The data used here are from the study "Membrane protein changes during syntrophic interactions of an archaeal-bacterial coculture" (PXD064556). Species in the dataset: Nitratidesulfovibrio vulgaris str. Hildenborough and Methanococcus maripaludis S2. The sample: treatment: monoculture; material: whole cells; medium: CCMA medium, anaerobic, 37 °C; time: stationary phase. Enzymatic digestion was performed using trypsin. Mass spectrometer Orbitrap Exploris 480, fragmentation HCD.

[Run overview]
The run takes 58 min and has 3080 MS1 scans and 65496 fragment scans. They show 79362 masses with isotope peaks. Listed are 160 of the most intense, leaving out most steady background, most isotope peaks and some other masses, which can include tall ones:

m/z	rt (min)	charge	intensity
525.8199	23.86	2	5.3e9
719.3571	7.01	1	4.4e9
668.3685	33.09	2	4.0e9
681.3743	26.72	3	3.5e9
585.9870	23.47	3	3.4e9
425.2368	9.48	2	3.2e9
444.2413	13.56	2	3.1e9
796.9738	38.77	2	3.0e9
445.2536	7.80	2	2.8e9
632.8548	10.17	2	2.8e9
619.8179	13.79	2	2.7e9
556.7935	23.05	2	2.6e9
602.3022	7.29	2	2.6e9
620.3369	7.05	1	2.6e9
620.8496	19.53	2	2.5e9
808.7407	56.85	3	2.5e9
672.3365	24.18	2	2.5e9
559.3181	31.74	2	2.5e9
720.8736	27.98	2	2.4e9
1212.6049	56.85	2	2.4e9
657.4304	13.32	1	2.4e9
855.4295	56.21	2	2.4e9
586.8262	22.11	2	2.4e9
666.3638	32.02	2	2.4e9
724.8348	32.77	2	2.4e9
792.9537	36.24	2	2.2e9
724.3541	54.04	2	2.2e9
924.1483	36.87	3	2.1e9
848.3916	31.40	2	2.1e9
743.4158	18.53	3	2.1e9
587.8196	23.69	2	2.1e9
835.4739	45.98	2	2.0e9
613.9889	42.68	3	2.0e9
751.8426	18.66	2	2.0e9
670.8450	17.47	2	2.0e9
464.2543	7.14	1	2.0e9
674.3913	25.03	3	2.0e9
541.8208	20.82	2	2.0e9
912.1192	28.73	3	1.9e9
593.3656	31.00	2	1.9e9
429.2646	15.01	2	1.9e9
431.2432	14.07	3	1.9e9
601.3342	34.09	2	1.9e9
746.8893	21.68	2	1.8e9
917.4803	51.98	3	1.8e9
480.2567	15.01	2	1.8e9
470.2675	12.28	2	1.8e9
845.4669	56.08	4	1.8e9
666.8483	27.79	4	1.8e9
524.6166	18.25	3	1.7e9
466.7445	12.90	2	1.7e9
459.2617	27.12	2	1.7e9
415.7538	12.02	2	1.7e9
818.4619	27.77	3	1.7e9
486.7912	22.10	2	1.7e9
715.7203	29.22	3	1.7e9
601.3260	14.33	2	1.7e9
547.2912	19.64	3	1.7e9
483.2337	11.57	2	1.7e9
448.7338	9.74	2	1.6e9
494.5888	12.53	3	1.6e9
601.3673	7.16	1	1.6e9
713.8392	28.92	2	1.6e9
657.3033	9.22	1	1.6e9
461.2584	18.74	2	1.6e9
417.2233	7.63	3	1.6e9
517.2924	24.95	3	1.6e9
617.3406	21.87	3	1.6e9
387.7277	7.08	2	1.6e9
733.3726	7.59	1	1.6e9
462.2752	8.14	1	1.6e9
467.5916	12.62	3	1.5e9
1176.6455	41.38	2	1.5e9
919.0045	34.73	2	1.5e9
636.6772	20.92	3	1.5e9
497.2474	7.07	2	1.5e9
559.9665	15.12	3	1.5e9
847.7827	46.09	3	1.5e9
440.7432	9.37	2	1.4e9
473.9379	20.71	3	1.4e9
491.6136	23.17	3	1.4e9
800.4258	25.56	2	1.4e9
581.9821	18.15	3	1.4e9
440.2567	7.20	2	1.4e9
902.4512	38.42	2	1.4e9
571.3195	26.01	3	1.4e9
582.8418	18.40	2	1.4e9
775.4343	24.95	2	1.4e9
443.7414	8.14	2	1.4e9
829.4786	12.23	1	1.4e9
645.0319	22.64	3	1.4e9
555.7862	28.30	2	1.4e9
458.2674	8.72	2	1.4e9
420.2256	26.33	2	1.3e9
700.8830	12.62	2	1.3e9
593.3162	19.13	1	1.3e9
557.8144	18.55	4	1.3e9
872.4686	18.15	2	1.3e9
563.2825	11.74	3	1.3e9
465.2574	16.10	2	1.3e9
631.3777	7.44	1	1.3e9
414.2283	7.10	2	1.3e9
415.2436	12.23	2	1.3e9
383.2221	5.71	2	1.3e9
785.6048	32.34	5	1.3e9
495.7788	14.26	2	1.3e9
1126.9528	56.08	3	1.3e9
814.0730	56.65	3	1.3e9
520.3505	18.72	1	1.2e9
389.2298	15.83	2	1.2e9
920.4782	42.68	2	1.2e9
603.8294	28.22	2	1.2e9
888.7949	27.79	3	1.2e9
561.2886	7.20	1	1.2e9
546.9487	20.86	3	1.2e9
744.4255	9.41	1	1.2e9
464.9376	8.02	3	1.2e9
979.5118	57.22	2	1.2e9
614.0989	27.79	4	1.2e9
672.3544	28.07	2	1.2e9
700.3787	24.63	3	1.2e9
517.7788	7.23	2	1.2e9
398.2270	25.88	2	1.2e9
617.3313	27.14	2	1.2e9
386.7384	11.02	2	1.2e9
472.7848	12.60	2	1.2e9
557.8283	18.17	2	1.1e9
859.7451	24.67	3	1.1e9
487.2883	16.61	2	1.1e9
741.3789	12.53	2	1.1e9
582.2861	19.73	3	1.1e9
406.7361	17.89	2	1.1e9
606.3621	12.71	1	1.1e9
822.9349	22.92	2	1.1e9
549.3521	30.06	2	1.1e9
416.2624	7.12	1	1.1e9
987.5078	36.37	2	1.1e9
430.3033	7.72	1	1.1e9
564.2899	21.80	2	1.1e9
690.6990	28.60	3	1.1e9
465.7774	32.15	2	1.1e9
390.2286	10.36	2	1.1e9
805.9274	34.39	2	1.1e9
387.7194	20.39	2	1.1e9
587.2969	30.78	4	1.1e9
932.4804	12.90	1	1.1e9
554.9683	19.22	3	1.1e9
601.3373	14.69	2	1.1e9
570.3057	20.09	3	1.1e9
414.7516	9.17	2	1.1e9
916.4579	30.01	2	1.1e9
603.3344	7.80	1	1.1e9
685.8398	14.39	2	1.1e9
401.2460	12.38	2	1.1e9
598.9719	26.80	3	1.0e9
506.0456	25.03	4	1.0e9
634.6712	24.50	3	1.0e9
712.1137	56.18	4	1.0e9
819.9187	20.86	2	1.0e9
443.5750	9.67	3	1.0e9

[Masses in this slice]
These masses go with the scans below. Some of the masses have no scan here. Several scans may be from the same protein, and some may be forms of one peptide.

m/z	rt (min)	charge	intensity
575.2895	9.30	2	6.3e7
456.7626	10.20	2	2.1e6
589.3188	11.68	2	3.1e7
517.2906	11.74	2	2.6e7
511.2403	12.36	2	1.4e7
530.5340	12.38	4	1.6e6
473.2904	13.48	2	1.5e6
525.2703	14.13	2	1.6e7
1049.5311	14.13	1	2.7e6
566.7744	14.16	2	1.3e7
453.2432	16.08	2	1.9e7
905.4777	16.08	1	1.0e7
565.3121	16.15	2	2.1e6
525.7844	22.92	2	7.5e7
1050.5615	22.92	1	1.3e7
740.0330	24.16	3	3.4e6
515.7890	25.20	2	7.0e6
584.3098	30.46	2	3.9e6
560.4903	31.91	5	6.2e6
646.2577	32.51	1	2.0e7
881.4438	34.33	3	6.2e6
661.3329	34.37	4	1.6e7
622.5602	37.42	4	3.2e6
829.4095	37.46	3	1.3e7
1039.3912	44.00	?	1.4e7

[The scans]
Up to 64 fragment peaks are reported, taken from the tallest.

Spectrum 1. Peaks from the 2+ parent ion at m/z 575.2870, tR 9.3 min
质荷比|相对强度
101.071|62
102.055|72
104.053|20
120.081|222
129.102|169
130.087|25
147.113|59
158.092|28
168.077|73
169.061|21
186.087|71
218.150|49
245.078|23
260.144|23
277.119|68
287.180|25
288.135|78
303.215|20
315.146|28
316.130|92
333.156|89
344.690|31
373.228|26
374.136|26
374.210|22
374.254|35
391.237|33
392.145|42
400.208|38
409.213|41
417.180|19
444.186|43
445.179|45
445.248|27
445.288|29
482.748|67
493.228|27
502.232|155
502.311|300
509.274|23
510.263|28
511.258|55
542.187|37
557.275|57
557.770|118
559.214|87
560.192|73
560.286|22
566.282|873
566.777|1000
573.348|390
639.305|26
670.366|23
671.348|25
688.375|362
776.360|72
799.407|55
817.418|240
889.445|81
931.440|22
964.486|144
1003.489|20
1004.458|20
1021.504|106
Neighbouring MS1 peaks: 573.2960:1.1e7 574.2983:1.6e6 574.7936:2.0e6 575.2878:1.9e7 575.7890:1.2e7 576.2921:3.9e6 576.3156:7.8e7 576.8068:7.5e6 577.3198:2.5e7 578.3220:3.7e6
Fragment ions: 101.071 = a1 | 102.055 = Imm-E | 120.081 = Imm-F | 129.102 = y1-H2O | 130.087 = y1-NH3 | 147.113 = y1 | 158.092 = a2 | 168.077 = b2-H2O | 169.061 = b2-NH3 | 186.087 = b2 | 245.078 = int. ED | 277.119 = int. FE | 287.180 = y6²⁺ | 303.215 = y2 | 315.146 = b3-H2O | 316.130 = b3-NH3 | 333.156 = b3 | 344.690 = y7²⁺ | 374.136 = int. FED-H2O | 374.254 = y3 | 392.145 = int. FED | 400.208 = y8-H2O²⁺ | 409.213 = y8²⁺ | 444.186 = b4-H2O | 445.288 = y4 | 482.748 = y9²⁺ | 493.228 = b10-H2O²⁺ | 502.232 = b10²⁺ | 502.311 = y5 | 511.258 = y10²⁺ | 559.214 = b5-H2O | 566.282 = prec-H2O²⁺ | 566.777 = prec-NH3²⁺ | 573.348 = y6 | 670.366 = y7-H2O | 671.348 = y7-NH3 | 688.375 = y7 | 799.407 = y8-H2O | 817.418 = y8 | 964.486 = y9 | 1003.489 = y10-H2O | 1021.504 = y10
Peptide matches:
* QGFEDAGAARK | very strong, 99%
Likely co-fragmented peptide: MKLHEYEAK, charge 2, m/z 574.79; its peaks: 218.150 = y2 | 260.144 = b2 | 373.228 = b3 | 776.360 = y6 | 889.445 = y7 | 931.440 = b7

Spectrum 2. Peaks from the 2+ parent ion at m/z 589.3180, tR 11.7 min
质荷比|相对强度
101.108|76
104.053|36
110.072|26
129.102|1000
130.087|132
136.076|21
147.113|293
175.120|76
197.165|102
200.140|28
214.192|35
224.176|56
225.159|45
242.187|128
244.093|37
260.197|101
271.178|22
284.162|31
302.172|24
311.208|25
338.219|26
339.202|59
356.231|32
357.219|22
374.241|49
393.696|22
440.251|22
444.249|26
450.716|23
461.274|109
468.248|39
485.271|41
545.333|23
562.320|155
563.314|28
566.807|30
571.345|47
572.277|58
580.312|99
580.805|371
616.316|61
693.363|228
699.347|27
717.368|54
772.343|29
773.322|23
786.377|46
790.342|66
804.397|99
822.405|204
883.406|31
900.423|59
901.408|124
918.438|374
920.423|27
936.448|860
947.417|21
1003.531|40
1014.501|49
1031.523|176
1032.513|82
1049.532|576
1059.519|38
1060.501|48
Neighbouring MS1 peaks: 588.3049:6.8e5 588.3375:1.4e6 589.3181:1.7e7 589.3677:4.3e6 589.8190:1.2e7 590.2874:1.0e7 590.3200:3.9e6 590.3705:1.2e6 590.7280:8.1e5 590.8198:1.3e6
Fragment ions: 101.108 = a1 | 104.053 = Imm-M | 129.102 = y1-H2O | 130.087 = y1-NH3 | 147.113 = y1 | 214.192 = a2 | 224.176 = b2-H2O | 225.159 = b2-NH3 | 242.187 = b2 | 244.093 = int. NE | 260.197 = y2 | 338.219 = b3-H2O | 339.202 = b3-NH3 | 356.231 = b3 | 374.241 = y3 | 393.696 = b7-H2O²⁺ | 444.249 = y4-NH3 | 450.716 = b8-H2O²⁺ | 461.274 = y4 | 468.248 = b4-NH3 | 485.271 = b4 | 562.320 = y5 | 580.312 = prec-H2O²⁺ | 580.805 = prec-NH3²⁺ | 616.316 = b5 | 693.363 = y6 | 699.347 = b6-H2O | 717.368 = b6 | 786.377 = b7-H2O | 804.397 = b7 | 822.405 = y7 | 900.423 = b8-H2O | 901.408 = b8-NH3 | 918.438 = b8 | 936.448 = y8 | 1003.531 = a9 | 1014.501 = b9-NH3 | 1031.523 = b9 | 1032.513 = y9-NH3 | 1049.532 = y9
Peptide matches:
* KLNEMTSNIK | very strong, 99%

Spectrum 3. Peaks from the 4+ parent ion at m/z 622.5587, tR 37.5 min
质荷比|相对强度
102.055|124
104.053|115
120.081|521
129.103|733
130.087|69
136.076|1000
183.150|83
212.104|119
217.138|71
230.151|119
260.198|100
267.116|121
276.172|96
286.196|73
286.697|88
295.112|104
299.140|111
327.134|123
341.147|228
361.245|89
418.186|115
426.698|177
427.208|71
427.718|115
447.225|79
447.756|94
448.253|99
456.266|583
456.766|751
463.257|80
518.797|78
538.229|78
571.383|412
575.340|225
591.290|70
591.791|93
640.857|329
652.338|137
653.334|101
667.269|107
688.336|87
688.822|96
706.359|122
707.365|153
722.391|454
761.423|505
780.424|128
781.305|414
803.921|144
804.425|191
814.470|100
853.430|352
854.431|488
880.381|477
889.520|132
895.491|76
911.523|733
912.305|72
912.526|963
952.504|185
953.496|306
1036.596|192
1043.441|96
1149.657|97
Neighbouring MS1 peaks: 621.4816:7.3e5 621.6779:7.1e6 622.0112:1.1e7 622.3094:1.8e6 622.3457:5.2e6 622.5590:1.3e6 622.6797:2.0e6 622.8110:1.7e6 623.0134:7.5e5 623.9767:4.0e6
Fragment ions: 102.055 = Imm-E | 104.053 = Imm-M | 120.081 = Imm-F | 129.103 = y1-H2O | 130.087 = y1-NH3 | 136.076 = Imm-Y | 518.797 = y8²⁺ | 538.229 = b5 | 575.340 = y9²⁺ | 640.857 = y10²⁺ | 667.269 = b6 | 722.391 = y11²⁺ | 761.423 = y6 | 781.305 = b7 | 803.921 = y12²⁺ | 804.425 = y12²⁺ 13C | 880.381 = b8 | 889.520 = y7 | 1036.596 = y8 | 1043.441 = b9 | 1149.657 = y9
Peptide matches:
* AEEHAENVYYMLFKPEFLQK picked at isotope +1 | very strong, 98%

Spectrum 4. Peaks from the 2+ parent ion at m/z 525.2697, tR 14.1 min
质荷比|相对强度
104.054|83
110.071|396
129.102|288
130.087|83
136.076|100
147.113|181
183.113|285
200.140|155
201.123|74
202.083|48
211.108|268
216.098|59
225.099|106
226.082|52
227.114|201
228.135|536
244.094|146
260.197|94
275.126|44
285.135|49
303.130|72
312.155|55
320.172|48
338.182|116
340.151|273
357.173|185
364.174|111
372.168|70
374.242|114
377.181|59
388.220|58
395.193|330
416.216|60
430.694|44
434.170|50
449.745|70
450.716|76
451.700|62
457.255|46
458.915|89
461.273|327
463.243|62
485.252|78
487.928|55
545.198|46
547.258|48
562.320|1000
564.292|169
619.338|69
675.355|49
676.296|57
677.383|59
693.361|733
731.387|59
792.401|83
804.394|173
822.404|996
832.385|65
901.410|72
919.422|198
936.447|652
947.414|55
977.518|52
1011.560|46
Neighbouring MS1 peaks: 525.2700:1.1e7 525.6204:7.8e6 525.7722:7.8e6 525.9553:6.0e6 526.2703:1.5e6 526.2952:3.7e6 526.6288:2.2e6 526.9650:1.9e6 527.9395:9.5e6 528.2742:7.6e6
Relative to scan 2, the neutral mass is about 128.10 Da lighter. Recurring here: scan 2's y1, y2, y3, y4, y5, y6, y7 and y8. Moved by the same mass: scan 2's b3 to 228.135 (b2 here), b4 to 357.173 (b3 here), b7 to 676.296 (b6 here).
Fragment ions: 104.054 = Imm-M | 129.102 = y1-H2O | 130.087 = y1-NH3 | 147.113 = y1 | 200.140 = a2 | 202.083 = int. SN | 211.108 = b2-NH3 | 216.098 = int. NE-CO | 226.082 = int. NE-H2O | 228.135 = b2 | 244.094 = int. NE | 260.197 = y2 | 303.130 = int. TSN | 338.182 = y6-H2O²⁺ | 340.151 = b3-NH3 | 357.173 = b3 | 374.242 = y3 | 416.216 = int. TSNI | 434.170 = int. MTSN | 461.273 = y4 | 562.320 = y5 | 675.355 = y6-H2O | 676.296 = b6 | 693.361 = y6 | 804.394 = y7-H2O | 822.404 = y7 | 919.422 = y8-NH3 | 936.447 = y8
Peptide matches:
* LNEMTSNIK | very strong, 99%

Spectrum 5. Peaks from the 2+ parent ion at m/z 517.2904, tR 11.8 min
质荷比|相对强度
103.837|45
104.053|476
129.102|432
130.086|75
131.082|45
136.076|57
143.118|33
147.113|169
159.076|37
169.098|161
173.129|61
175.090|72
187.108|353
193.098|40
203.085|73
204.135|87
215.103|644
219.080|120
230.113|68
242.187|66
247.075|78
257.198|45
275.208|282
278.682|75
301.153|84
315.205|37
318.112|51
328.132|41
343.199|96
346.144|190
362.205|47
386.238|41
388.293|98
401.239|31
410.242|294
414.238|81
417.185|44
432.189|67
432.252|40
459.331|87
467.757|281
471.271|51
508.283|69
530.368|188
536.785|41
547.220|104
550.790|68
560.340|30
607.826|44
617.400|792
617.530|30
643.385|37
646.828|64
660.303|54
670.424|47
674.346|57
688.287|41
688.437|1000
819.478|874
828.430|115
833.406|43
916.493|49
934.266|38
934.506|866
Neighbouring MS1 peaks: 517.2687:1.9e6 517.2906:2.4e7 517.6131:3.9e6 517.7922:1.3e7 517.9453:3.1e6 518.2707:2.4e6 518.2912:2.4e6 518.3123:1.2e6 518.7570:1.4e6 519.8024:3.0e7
Fragment ions: 104.053 = Imm-M | 129.102 = y1-H2O | 130.086 = y1-NH3 | 131.082 = int. AS-CO | 147.113 = y1 | 159.076 = int. AS | 175.090 = int. MA-CO | 187.108 = a2 | 203.085 = int. MA | 215.103 = b2 | 219.080 = int. DM-CO | 230.113 = int. ASA | 242.187 = int. IK | 247.075 = int. DM | 257.198 = y2-H2O | 275.208 = y2 | 301.153 = int. ASAA | 318.112 = int. DMA | 328.132 = b3-H2O | 343.199 = int. SAAI | 346.144 = b3 | 388.293 = y3 | 401.239 = y8-H2O²⁺ | 410.242 = y8²⁺ | 417.185 = b4 | 459.331 = y4 | 467.757 = y9²⁺ | 508.283 = prec-H2O²⁺ | 530.368 = y5 | 617.400 = y6 | 670.424 = y7-H2O | 688.437 = y7 | 819.478 = y8 | 916.493 = y9-H2O | 934.506 = y9
Peptide matches:
* VDMASAAIKK | very strong, 99%

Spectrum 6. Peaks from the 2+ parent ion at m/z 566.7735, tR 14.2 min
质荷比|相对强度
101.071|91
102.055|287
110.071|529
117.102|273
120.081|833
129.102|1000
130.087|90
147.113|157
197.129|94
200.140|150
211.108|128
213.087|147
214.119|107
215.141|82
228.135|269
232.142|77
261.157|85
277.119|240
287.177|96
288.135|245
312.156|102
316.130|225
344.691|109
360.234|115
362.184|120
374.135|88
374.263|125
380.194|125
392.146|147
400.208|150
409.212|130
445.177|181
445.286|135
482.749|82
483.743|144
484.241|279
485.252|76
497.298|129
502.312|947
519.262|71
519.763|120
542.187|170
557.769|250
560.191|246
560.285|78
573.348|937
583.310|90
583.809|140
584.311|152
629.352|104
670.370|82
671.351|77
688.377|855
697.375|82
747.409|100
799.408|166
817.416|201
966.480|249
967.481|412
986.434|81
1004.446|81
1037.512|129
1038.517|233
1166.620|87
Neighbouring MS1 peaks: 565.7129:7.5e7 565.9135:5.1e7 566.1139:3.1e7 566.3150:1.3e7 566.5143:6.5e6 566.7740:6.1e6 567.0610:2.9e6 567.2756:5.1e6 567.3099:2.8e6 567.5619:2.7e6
Against scan 1, this peptide measures about 17.03 Da lighter. The peaks in common include that scan's y5, y6, y6²⁺, y7, y7²⁺, y8, y8²⁺ and y9²⁺. Moved by the same mass: scan 1's b3 to 316.130.
Fragment ions: 101.071 = Imm-Q | 102.055 = Imm-E | 120.081 = Imm-F | 129.102 = y1-H2O | 130.087 = y1-NH3 | 147.113 = y1 | 277.119 = int. FE | 287.177 = y6²⁺ | 288.135 = a3 | 316.130 = b3 | 344.691 = y7²⁺ | 374.135 = int. FED-H2O | 392.146 = int. FED | 400.208 = y8-H2O²⁺ | 409.212 = y8²⁺ | 445.177 = b4 | 445.286 = y4 | 482.749 = y9²⁺ | 502.312 = y5 | 542.187 = b5-H2O | 557.769 = prec-H2O²⁺ | 573.348 = y6 | 670.370 = y7-H2O | 671.351 = y7-NH3 | 688.377 = y7 | 799.408 = y8-H2O | 817.416 = y8 | 986.434 = b10
Peptide matches:
* [Gln->pyro-Glu]-QGFEDAGAARK | very strong, 99%
Likely co-fragmented peptide: VQLTQHSKPDVVVNIKAPNEEHKGR, charge 5, m/z 565.51; its peaks: 228.135 = b2 | 232.142 = y2 | 360.234 = y3 | 497.298 = y4 | 966.480 = y8 | 1037.512 = y9

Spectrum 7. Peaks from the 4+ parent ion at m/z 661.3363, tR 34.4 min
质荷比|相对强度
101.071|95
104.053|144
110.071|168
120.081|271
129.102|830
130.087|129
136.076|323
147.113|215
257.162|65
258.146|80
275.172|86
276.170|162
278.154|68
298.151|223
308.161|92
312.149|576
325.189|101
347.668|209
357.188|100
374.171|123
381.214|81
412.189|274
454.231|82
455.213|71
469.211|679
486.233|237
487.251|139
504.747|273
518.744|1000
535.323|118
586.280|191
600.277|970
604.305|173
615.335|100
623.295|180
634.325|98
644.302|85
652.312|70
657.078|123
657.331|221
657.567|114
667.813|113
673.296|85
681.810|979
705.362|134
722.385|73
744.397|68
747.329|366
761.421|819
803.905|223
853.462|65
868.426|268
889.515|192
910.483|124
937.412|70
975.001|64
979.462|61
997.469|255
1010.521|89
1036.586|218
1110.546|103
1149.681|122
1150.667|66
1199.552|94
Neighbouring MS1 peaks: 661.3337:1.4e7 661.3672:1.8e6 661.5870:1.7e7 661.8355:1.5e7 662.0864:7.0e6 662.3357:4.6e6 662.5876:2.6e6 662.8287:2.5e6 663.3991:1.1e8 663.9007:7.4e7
Fragment ions: 101.071 = Imm-Q | 104.053 = Imm-M | 110.071 = Imm-H | 120.081 = Imm-F | 129.102 = y1-H2O | 130.087 = y1-NH3 | 136.076 = Imm-Y | 147.113 = y1 | 257.162 = y2-H2O | 258.146 = y2-NH3 | 275.172 = y2 | 276.170 = int. FK | 312.149 = b5²⁺ | 347.668 = b6²⁺ | 357.188 = b3 | 374.171 = int. PEF | 381.214 = y6²⁺ | 412.189 = b7²⁺ | 469.211 = b8²⁺ | 486.233 = b4 | 518.744 = b9²⁺ | 535.323 = y4 | 600.277 = b10²⁺ | 623.295 = b5 | 657.078 = prec-NH3⁴⁺ | 657.331 = prec-NH3⁴⁺ 13C | 673.296 = b11-NH3²⁺ | 681.810 = b11²⁺ | 722.385 = y11²⁺ | 744.397 = y6-NH3 | 747.329 = b12²⁺ | 761.421 = y6 | 853.462 = y13²⁺ | 889.515 = y7 | 910.483 = y14²⁺ | 937.412 = b8 | 975.001 = y15²⁺ | 1010.521 = y16²⁺ | 1036.586 = y8 | 1149.681 = y9 | 1199.552 = b10
Peptide matches:
* RAEEHAENVYYMLFKPEFLQK | very strong, 99%
Likely co-fragmented peptide: NPLEYALQDMK, charge 2, m/z 661.33; its peaks: 278.154 = y2 | 325.189 = b3 | 454.231 = b4 | 634.325 = y5 | 705.362 = y6 | 868.426 = y7 | 997.469 = y8 | 1110.546 = y9

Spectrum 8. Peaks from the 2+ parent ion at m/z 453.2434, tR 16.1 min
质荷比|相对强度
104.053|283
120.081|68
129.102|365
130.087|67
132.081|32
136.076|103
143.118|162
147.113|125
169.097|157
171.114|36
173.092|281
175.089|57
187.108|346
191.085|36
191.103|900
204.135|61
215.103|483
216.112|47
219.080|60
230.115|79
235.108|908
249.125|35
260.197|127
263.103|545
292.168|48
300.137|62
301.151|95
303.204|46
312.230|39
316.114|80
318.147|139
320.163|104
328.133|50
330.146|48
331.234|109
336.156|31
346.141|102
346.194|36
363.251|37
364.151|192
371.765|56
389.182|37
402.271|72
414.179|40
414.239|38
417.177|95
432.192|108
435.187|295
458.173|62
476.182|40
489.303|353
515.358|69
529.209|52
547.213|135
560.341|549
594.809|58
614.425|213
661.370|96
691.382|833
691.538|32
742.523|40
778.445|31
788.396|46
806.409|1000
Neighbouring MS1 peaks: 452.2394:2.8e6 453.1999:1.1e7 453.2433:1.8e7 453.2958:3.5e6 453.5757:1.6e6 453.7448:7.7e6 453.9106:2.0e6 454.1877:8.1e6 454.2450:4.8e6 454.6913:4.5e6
Relative to scan 5, the neutral mass is about 128.09 Da lighter. Recurring here: scan 5's b2, b3, b4 and y1. Moved by the same mass: scan 5's y3 to 260.197 (y2 here), y4 to 331.234 (y3 here), y5 to 402.271 (y4 here), y6 to 489.303 (y5 here), y7 to 560.341 (y6 here).
Fragment ions: 104.053 = Imm-M | 129.102 = y1-H2O | 130.087 = y1-NH3 | 147.113 = y1 | 187.108 = a2 | 215.103 = b2 | 230.115 = int. ASA | 260.197 = y2 | 301.151 = int. ASAA | 318.147 = a3 | 328.133 = b3-H2O | 331.234 = y3 | 346.141 = b3 | 346.194 = y7²⁺ | 389.182 = a4 | 402.271 = y4 | 417.177 = b4 | 489.303 = y5 | 560.341 = y6 | 691.382 = y7 | 788.396 = y8-H2O | 806.409 = y8
Peptide matches:
* VDMASAAIK | very strong, 99%
Likely co-fragmented peptide: YKVVLVGK, charge 2, m/z 453.30; its peaks: 204.135 = y2 | 292.168 = b2 | 303.204 = y3 | 515.358 = y5 | 614.425 = y6 | 742.523 = y7

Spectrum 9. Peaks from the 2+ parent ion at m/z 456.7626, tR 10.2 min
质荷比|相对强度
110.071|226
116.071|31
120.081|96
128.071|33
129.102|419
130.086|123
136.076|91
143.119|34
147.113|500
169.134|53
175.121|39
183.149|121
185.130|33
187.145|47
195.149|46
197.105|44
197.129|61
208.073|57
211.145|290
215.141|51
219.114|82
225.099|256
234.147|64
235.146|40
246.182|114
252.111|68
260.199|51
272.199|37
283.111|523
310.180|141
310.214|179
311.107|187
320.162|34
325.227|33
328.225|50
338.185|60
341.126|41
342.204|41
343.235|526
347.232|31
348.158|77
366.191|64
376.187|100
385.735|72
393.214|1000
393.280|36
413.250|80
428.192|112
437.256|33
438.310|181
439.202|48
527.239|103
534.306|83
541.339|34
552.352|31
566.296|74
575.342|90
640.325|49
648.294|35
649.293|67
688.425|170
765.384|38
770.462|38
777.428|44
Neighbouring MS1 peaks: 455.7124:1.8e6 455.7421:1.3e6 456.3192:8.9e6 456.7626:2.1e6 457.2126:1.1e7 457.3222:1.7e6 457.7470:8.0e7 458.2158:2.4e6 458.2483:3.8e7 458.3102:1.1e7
Fragment ions: 110.071 = Imm-H | 129.102 = y1-H2O | 130.086 = y1-NH3 | 147.113 = y1 | 197.105 = a2 | 225.099 = b2 | 234.147 = y2 | 338.185 = b3 | 342.204 = int. IVE | 347.232 = y3 | 413.250 = y7²⁺ | 437.256 = b4 | 566.296 = b5 | 575.342 = y5 | 688.425 = y6
Peptide matches:
* SHIVEISK | very strong, 99%

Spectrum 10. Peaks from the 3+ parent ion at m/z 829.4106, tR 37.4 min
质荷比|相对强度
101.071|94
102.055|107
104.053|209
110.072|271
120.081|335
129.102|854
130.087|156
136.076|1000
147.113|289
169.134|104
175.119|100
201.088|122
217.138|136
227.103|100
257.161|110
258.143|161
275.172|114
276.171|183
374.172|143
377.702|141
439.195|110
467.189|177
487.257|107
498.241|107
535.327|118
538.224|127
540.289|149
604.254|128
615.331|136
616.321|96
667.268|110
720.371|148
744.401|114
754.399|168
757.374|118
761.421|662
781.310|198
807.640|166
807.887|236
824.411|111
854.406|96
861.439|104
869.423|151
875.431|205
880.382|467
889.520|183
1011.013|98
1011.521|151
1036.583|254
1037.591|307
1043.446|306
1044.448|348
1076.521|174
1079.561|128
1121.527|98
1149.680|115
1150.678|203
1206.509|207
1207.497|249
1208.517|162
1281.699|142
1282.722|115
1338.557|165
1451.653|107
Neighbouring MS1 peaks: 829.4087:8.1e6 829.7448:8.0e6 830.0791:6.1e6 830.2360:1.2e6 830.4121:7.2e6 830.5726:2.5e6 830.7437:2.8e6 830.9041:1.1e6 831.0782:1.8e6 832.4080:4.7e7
Against scan 7, the neutral mass is about 156.11 Da lighter. Recurring here: that scan's y1, y2, y4, y6, y7, y8 and y9. Shifted by that mass: that scan's b3 to 201.088 (b2 here), b5 to 467.189 (b4 here), b8 to 781.310 (b7 here), b10 to 1043.446 (b9 here).
Fragment ions: 101.071 = Imm-Q | 102.055 = Imm-E | 104.053 = Imm-M | 110.072 = Imm-H | 120.081 = Imm-F | 129.102 = y1-H2O | 130.087 = y1-NH3 | 136.076 = Imm-Y | 147.113 = y1 | 201.088 = b2 | 227.103 = int. PE | 257.161 = y2-H2O | 258.143 = y2-NH3 | 275.172 = y2 | 276.171 = int. FK | 374.172 = int. PEF | 439.195 = a4 | 467.189 = b4 | 487.257 = int. PEFL | 535.327 = y4 | 538.224 = b5 | 667.268 = b6 | 744.401 = y6-NH3 | 761.421 = y6 | 781.310 = b7 | 854.406 = b14-H2O²⁺ | 880.382 = b8 | 889.520 = y7 | 1036.583 = y8 | 1037.591 = y8 13C | 1043.446 = b9 | 1044.448 = b9 13C | 1149.680 = y9 | 1206.509 = b10
Peptide matches:
* AEEHAENVYYMLFKPEFLQK | very strong, 99%

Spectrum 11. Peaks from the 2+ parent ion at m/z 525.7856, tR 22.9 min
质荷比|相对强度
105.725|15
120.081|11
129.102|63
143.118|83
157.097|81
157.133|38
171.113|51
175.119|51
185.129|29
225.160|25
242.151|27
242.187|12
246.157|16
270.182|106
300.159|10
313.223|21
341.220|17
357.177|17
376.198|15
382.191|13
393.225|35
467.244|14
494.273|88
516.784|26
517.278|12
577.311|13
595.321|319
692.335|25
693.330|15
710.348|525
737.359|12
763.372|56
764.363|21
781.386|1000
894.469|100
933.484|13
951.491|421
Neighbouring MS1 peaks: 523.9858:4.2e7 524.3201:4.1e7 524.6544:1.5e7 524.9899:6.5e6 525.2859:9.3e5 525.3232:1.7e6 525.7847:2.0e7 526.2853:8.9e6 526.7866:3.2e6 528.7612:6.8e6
Fragment ions: 120.081 = Imm-F | 129.102 = a2 | 143.118 = int. GI-CO | 157.097 = b2 | 157.133 = int. IA-CO | 171.113 = int. GI | 175.119 = y1 | 185.129 = int. IA | 242.151 = int. GIA | 242.187 = a3 | 246.157 = y2 | 270.182 = b3 | 300.159 = int. IAD | 313.223 = a4 | 341.220 = b4 | 357.177 = int. GIAD | 376.198 = y3-NH3 | 382.191 = y7-H2O²⁺ | 393.225 = y3 | 467.244 = y9-H2O²⁺ | 494.273 = y4 | 516.784 = prec-H2O²⁺ | 577.311 = y5-H2O | 595.321 = y5 | 692.335 = y6-H2O | 710.348 = y6 | 763.372 = y7-H2O | 764.363 = y7-NH3 | 781.386 = y7 | 894.469 = y8 | 933.484 = y9-H2O | 951.491 = y9
Peptide matches:
* VGIADTTFAR | very strong, 99%

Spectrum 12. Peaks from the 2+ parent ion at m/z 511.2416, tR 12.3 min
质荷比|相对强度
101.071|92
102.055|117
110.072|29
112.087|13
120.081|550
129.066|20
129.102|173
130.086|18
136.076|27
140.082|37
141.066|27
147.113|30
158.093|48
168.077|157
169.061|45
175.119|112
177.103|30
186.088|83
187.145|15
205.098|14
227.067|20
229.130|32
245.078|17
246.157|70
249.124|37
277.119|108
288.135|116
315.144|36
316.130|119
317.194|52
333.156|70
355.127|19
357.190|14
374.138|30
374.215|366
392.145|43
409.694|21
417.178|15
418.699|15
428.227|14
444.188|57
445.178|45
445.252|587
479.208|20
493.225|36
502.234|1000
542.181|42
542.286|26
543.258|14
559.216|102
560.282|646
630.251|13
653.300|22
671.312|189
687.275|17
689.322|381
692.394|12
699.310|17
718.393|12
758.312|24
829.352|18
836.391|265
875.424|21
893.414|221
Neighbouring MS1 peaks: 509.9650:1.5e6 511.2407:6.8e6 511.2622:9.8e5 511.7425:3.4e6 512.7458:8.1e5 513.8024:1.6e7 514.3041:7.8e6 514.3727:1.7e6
Compared with scan 1, the neutral mass is about 128.09 Da lighter. Recurring here: that scan's b2 and b3. Shifted by that mass: that scan's y2 to 175.119 (y1 here), y3 to 246.157 (y2 here), y4 to 317.194 (y3 here), y5 to 374.215 (y4 here), y6 to 445.252 (y5 here).
Fragment ions: 101.071 = a1 | 102.055 = Imm-E | 112.087 = Imm-R-NH3 | 120.081 = Imm-F | 129.066 = int. AG | 158.093 = a2 | 168.077 = b2-H2O | 169.061 = b2-NH3 | 175.119 = y1 | 177.103 = int. GF-CO | 186.088 = b2 | 205.098 = int. GF | 227.067 = int. ED-H2O | 229.130 = y2-NH3 | 245.078 = int. ED | 246.157 = y2 | 249.124 = int. FE-CO | 277.119 = int. FE | 315.144 = b3-H2O | 316.130 = b3-NH3 | 317.194 = y3 | 333.156 = b3 | 357.190 = y4-NH3 | 374.138 = int. FED-H2O | 374.215 = y4 | 392.145 = int. FED | 409.694 = y8-H2O²⁺ | 418.699 = y8²⁺ | 428.227 = y5-NH3 | 444.188 = b4-H2O | 445.252 = y5 | 502.234 = prec-H2O²⁺ | 543.258 = y6-NH3 | 559.216 = b5-H2O | 560.282 = y6 | 630.251 = b6-H2O | 671.312 = y7-H2O | 687.275 = b7-H2O | 689.322 = y7 | 758.312 = b8-H2O | 829.352 = b9-H2O | 836.391 = y8 | 893.414 = y9
Peptide matches:
* QGFEDAGAAR | very strong, 99%

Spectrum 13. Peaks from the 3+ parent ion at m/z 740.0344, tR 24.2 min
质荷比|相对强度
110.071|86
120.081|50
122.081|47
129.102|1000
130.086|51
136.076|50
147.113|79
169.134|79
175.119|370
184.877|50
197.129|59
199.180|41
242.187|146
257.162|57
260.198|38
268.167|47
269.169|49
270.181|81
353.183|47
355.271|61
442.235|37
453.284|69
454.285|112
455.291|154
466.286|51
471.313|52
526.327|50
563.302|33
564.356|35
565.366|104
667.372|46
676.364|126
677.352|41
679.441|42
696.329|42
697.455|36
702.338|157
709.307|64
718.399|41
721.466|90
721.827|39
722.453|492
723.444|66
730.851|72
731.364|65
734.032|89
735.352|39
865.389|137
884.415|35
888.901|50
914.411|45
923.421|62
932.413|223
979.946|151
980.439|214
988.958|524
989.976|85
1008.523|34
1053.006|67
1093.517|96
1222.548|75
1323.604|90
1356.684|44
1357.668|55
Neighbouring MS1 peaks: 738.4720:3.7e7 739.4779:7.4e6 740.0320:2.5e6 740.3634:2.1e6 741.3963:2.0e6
Fragment ions: nothing assigned
Peptide matches: unassigned

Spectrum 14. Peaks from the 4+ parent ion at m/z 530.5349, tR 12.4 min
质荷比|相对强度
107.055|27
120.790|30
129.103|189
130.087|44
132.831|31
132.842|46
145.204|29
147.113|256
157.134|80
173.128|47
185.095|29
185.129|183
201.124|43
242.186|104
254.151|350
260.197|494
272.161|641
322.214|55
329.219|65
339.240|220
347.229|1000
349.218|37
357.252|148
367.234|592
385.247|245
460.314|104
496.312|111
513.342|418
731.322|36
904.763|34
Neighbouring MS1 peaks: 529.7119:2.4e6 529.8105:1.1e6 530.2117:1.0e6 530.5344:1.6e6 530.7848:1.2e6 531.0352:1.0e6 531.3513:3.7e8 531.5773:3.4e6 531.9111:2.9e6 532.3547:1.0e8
Fragment ions: nothing assigned
Peptide matches: none found

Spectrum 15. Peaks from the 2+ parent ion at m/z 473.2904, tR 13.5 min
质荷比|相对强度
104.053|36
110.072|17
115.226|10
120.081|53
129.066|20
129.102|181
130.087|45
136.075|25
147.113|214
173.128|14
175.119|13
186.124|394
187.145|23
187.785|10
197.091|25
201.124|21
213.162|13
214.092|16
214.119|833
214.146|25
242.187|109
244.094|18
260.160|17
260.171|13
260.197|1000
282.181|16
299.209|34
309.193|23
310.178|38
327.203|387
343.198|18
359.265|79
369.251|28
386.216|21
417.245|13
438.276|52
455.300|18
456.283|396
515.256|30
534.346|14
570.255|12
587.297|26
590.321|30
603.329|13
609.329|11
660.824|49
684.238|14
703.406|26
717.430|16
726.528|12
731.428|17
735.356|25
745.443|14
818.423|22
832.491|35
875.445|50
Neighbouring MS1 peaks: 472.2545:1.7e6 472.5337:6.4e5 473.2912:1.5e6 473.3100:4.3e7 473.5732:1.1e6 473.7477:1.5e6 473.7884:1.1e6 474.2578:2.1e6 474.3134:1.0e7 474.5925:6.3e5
Fragment ions: nothing assigned
Peptide matches: no reliable match

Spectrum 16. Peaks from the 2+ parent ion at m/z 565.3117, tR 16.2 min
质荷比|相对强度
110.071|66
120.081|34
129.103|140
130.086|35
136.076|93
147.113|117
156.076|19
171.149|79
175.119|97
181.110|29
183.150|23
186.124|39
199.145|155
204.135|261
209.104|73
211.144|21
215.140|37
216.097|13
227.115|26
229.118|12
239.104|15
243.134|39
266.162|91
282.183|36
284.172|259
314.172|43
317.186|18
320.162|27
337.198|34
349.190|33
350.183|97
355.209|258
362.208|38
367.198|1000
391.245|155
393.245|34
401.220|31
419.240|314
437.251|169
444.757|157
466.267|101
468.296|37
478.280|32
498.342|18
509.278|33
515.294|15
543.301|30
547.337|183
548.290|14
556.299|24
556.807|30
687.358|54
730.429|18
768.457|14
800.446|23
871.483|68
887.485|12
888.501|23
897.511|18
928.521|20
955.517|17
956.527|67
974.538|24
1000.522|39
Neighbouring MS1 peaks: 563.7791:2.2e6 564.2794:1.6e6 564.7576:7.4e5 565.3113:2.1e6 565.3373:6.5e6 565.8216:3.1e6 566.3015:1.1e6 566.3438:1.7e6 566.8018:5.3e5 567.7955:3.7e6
Fragment ions: 175.119 = y1 | 216.097 = b2 | 393.245 = y6²⁺ | 498.342 = y4 | 556.299 = prec-H2O²⁺ | 556.807 = prec-NH3²⁺ | 768.457 = y6-NH3 | 897.511 = y7-NH3 | 955.517 = b8
Peptide matches:
* TNEMRPLLR | weak, 50%
* something else | weak, 50%

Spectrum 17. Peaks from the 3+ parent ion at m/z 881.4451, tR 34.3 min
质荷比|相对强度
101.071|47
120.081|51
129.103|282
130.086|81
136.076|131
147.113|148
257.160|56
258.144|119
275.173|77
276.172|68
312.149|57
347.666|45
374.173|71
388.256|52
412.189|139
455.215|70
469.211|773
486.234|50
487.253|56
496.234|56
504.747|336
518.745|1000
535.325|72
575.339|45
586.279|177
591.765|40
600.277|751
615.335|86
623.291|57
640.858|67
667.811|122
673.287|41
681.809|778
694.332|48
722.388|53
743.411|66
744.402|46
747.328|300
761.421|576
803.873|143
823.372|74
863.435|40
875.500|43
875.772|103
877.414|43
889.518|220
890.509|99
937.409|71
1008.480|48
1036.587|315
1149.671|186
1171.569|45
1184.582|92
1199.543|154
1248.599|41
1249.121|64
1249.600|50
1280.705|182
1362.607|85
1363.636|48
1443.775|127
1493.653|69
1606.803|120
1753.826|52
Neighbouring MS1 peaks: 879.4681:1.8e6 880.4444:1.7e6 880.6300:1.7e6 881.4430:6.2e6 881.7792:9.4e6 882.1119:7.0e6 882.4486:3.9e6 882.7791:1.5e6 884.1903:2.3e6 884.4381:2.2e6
The same neutral mass as scan 7, in a different charge state and at about the same time. The peaks in common include that scan's y1, y2, y4, y6, y7, y8, y9 and y11²⁺.
Fragment ions: 101.071 = Imm-Q | 120.081 = Imm-F | 129.103 = y1-H2O | 130.086 = y1-NH3 | 136.076 = Imm-Y | 147.113 = y1 | 257.160 = y2-H2O | 258.144 = y2-NH3 | 275.173 = y2 | 276.172 = int. FK | 312.149 = b5²⁺ | 347.666 = b6²⁺ | 374.173 = int. PEF | 388.256 = y3 | 412.189 = b7²⁺ | 469.211 = b8²⁺ | 486.234 = b4 | 487.253 = int. PEFL | 518.745 = b9²⁺ | 535.325 = y4 | 575.339 = y9²⁺ | 591.765 = b10-NH3²⁺ | 600.277 = b10²⁺ | 623.291 = b5 | 640.858 = y10²⁺ | 673.287 = b11-NH3²⁺ | 681.809 = b11²⁺ | 694.332 = b6 | 722.388 = y11²⁺ | 743.411 = y6-H2O | 744.402 = y6-NH3 | 747.328 = b12²⁺ | 761.421 = y6 | 803.873 = b13²⁺ | 823.372 = b7 | 875.772 = prec-NH3³⁺ | 877.414 = b14²⁺ | 889.518 = y7 | 937.409 = b8 | 1036.587 = y8 | 1149.671 = y9 | 1184.582 = b19²⁺ | 1199.543 = b10 | 1248.599 = b20²⁺ | 1280.705 = y10 | 1362.607 = b11 | 1443.775 = y11 | 1493.653 = b12
Peptide matches:
* RAEEHAENVYYMLFKPEFLQK | very strong, 99%

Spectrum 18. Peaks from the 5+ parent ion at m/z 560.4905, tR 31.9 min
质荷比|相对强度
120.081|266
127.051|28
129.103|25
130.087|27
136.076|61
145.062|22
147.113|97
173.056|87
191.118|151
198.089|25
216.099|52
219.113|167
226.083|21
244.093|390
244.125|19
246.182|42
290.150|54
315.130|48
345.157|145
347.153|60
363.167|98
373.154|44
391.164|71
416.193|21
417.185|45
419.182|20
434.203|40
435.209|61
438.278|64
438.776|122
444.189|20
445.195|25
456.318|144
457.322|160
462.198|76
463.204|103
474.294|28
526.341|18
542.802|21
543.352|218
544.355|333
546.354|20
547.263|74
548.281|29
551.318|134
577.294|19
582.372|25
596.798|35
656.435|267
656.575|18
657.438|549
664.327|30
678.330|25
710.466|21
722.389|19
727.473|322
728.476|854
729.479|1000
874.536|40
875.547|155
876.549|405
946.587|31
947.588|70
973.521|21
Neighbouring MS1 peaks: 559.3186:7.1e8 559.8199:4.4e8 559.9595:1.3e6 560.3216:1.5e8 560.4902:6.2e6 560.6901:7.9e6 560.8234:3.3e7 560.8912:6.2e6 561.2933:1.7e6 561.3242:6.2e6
Fragment ions: nothing assigned
Peptide matches: unidentified
Several fragments fit a peptide of similar m/z: GDAFALSPLVK, charge 2, m/z 559.32; its peaks: 147.113 = y1 | 173.056 = b2 | 244.093 = b3 | 246.182 = y2 | 391.164 = b4 | 456.318 = y4 | 462.198 = b5 | 543.352 = y5 | 656.435 = y6 | 727.473 = y7 | 874.536 = y8

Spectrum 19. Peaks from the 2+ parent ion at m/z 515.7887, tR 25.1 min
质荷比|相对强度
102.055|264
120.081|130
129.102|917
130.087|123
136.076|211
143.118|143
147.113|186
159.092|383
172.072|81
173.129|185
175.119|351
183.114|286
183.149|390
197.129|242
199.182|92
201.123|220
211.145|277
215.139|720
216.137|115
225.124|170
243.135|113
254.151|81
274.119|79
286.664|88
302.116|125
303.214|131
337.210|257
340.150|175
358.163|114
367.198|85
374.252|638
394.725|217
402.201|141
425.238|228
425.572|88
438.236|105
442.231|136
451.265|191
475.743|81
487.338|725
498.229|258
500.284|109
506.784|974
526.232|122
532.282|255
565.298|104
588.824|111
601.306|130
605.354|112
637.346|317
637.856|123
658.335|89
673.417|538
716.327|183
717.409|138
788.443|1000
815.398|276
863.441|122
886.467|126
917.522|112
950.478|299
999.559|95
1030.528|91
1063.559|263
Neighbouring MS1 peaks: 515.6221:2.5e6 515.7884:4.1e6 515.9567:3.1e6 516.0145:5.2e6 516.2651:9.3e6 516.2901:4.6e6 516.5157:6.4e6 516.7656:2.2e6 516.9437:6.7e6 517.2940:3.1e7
Fragment ions: 102.055 = a1 | 159.092 = Imm-W | 175.119 = y1 | 215.139 = a2 | 225.124 = b2-H2O | 243.135 = b2 | 274.119 = int. DW-CO | 302.116 = int. DW | 303.214 = y2 | 337.210 = y5²⁺ | 340.150 = b3-H2O | 358.163 = b3 | 374.252 = y3 | 394.725 = y6²⁺ | 451.265 = y7²⁺ | 487.338 = y4 | 506.784 = prec-H2O²⁺ | 526.232 = b4-H2O | 673.417 = y5 | 788.443 = y6
Peptide matches:
* ELDWLAKR | very strong, 99%
Likely co-fragmented peptide: GNFKGIEGEVSKVDYAGYK, charge 4, m/z 516.01; its peaks: 147.113 = y1 | 172.072 = b2 | 367.198 = y3 | 438.236 = y4 | 716.327 = y6 | 815.398 = y7 | 1030.528 = y9

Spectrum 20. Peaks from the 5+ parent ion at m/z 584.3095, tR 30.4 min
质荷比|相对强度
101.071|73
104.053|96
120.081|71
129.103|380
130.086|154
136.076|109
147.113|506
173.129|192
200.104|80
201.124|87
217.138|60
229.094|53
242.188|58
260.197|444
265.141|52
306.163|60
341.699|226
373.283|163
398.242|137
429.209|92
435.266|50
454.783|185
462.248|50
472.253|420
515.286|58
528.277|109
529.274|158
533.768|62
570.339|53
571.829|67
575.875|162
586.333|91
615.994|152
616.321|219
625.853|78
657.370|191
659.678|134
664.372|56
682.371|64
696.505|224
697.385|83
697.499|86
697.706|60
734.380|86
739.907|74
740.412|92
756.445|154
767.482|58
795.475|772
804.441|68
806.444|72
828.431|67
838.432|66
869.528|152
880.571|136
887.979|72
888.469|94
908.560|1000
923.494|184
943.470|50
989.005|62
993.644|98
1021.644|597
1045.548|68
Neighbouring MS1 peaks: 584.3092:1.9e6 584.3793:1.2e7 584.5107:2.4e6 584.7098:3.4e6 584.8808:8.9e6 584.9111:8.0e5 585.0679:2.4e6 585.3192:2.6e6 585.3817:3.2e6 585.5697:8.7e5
Fragment ions: nothing assigned
Peptide matches: unknown

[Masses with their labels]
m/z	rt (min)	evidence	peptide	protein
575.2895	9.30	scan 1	QGFEDAGAARK	ribC
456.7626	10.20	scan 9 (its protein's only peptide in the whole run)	SHIVEISK	Putative TIM-barrel protein (Q6M065) (rests on one peptide)
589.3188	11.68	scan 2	KLNEMTSNIK	ribC
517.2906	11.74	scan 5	VDMASAAIKK	ribC
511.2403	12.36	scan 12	QGFEDAGAAR	ribC
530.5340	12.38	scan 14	unknown	-
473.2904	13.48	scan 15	unknown	-
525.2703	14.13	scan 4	LNEMTSNIK	ribC
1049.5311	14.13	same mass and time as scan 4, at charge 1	LNEMTSNIK	ribC
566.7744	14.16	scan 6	[Gln->pyro-Glu]-QGFEDAGAARK	ribC
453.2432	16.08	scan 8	VDMASAAIK	ribC
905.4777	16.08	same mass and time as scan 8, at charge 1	VDMASAAIK	ribC
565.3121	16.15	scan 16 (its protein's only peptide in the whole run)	TNEMRPLLR (only a guess)	hel308, if the peptide is right (rests on one peptide)
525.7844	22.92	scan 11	VGIADTTFAR	ribC
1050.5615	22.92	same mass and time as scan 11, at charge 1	VGIADTTFAR	ribC
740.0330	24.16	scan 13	unknown	-
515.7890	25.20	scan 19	ELDWLAKR	ribC
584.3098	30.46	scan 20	unknown	-
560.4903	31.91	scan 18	unknown	-
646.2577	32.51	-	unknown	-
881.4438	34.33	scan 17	RAEEHAENVYYMLFKPEFLQK	ribC
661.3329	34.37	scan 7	RAEEHAENVYYMLFKPEFLQK	ribC
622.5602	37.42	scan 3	AEEHAENVYYMLFKPEFLQK picked at isotope +1	ribC
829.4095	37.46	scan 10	AEEHAENVYYMLFKPEFLQK	ribC
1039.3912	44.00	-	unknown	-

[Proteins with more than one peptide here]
- Scans 1, 2, 3, 4, 5, 6, 7, 8, 10, 11, 12, 17 and 19: 10 peptides of Riboflavin synthase (ribC, Q6M0T8). These scans cover residues 5-33, 110-138 and 146-156 of its 156 residues.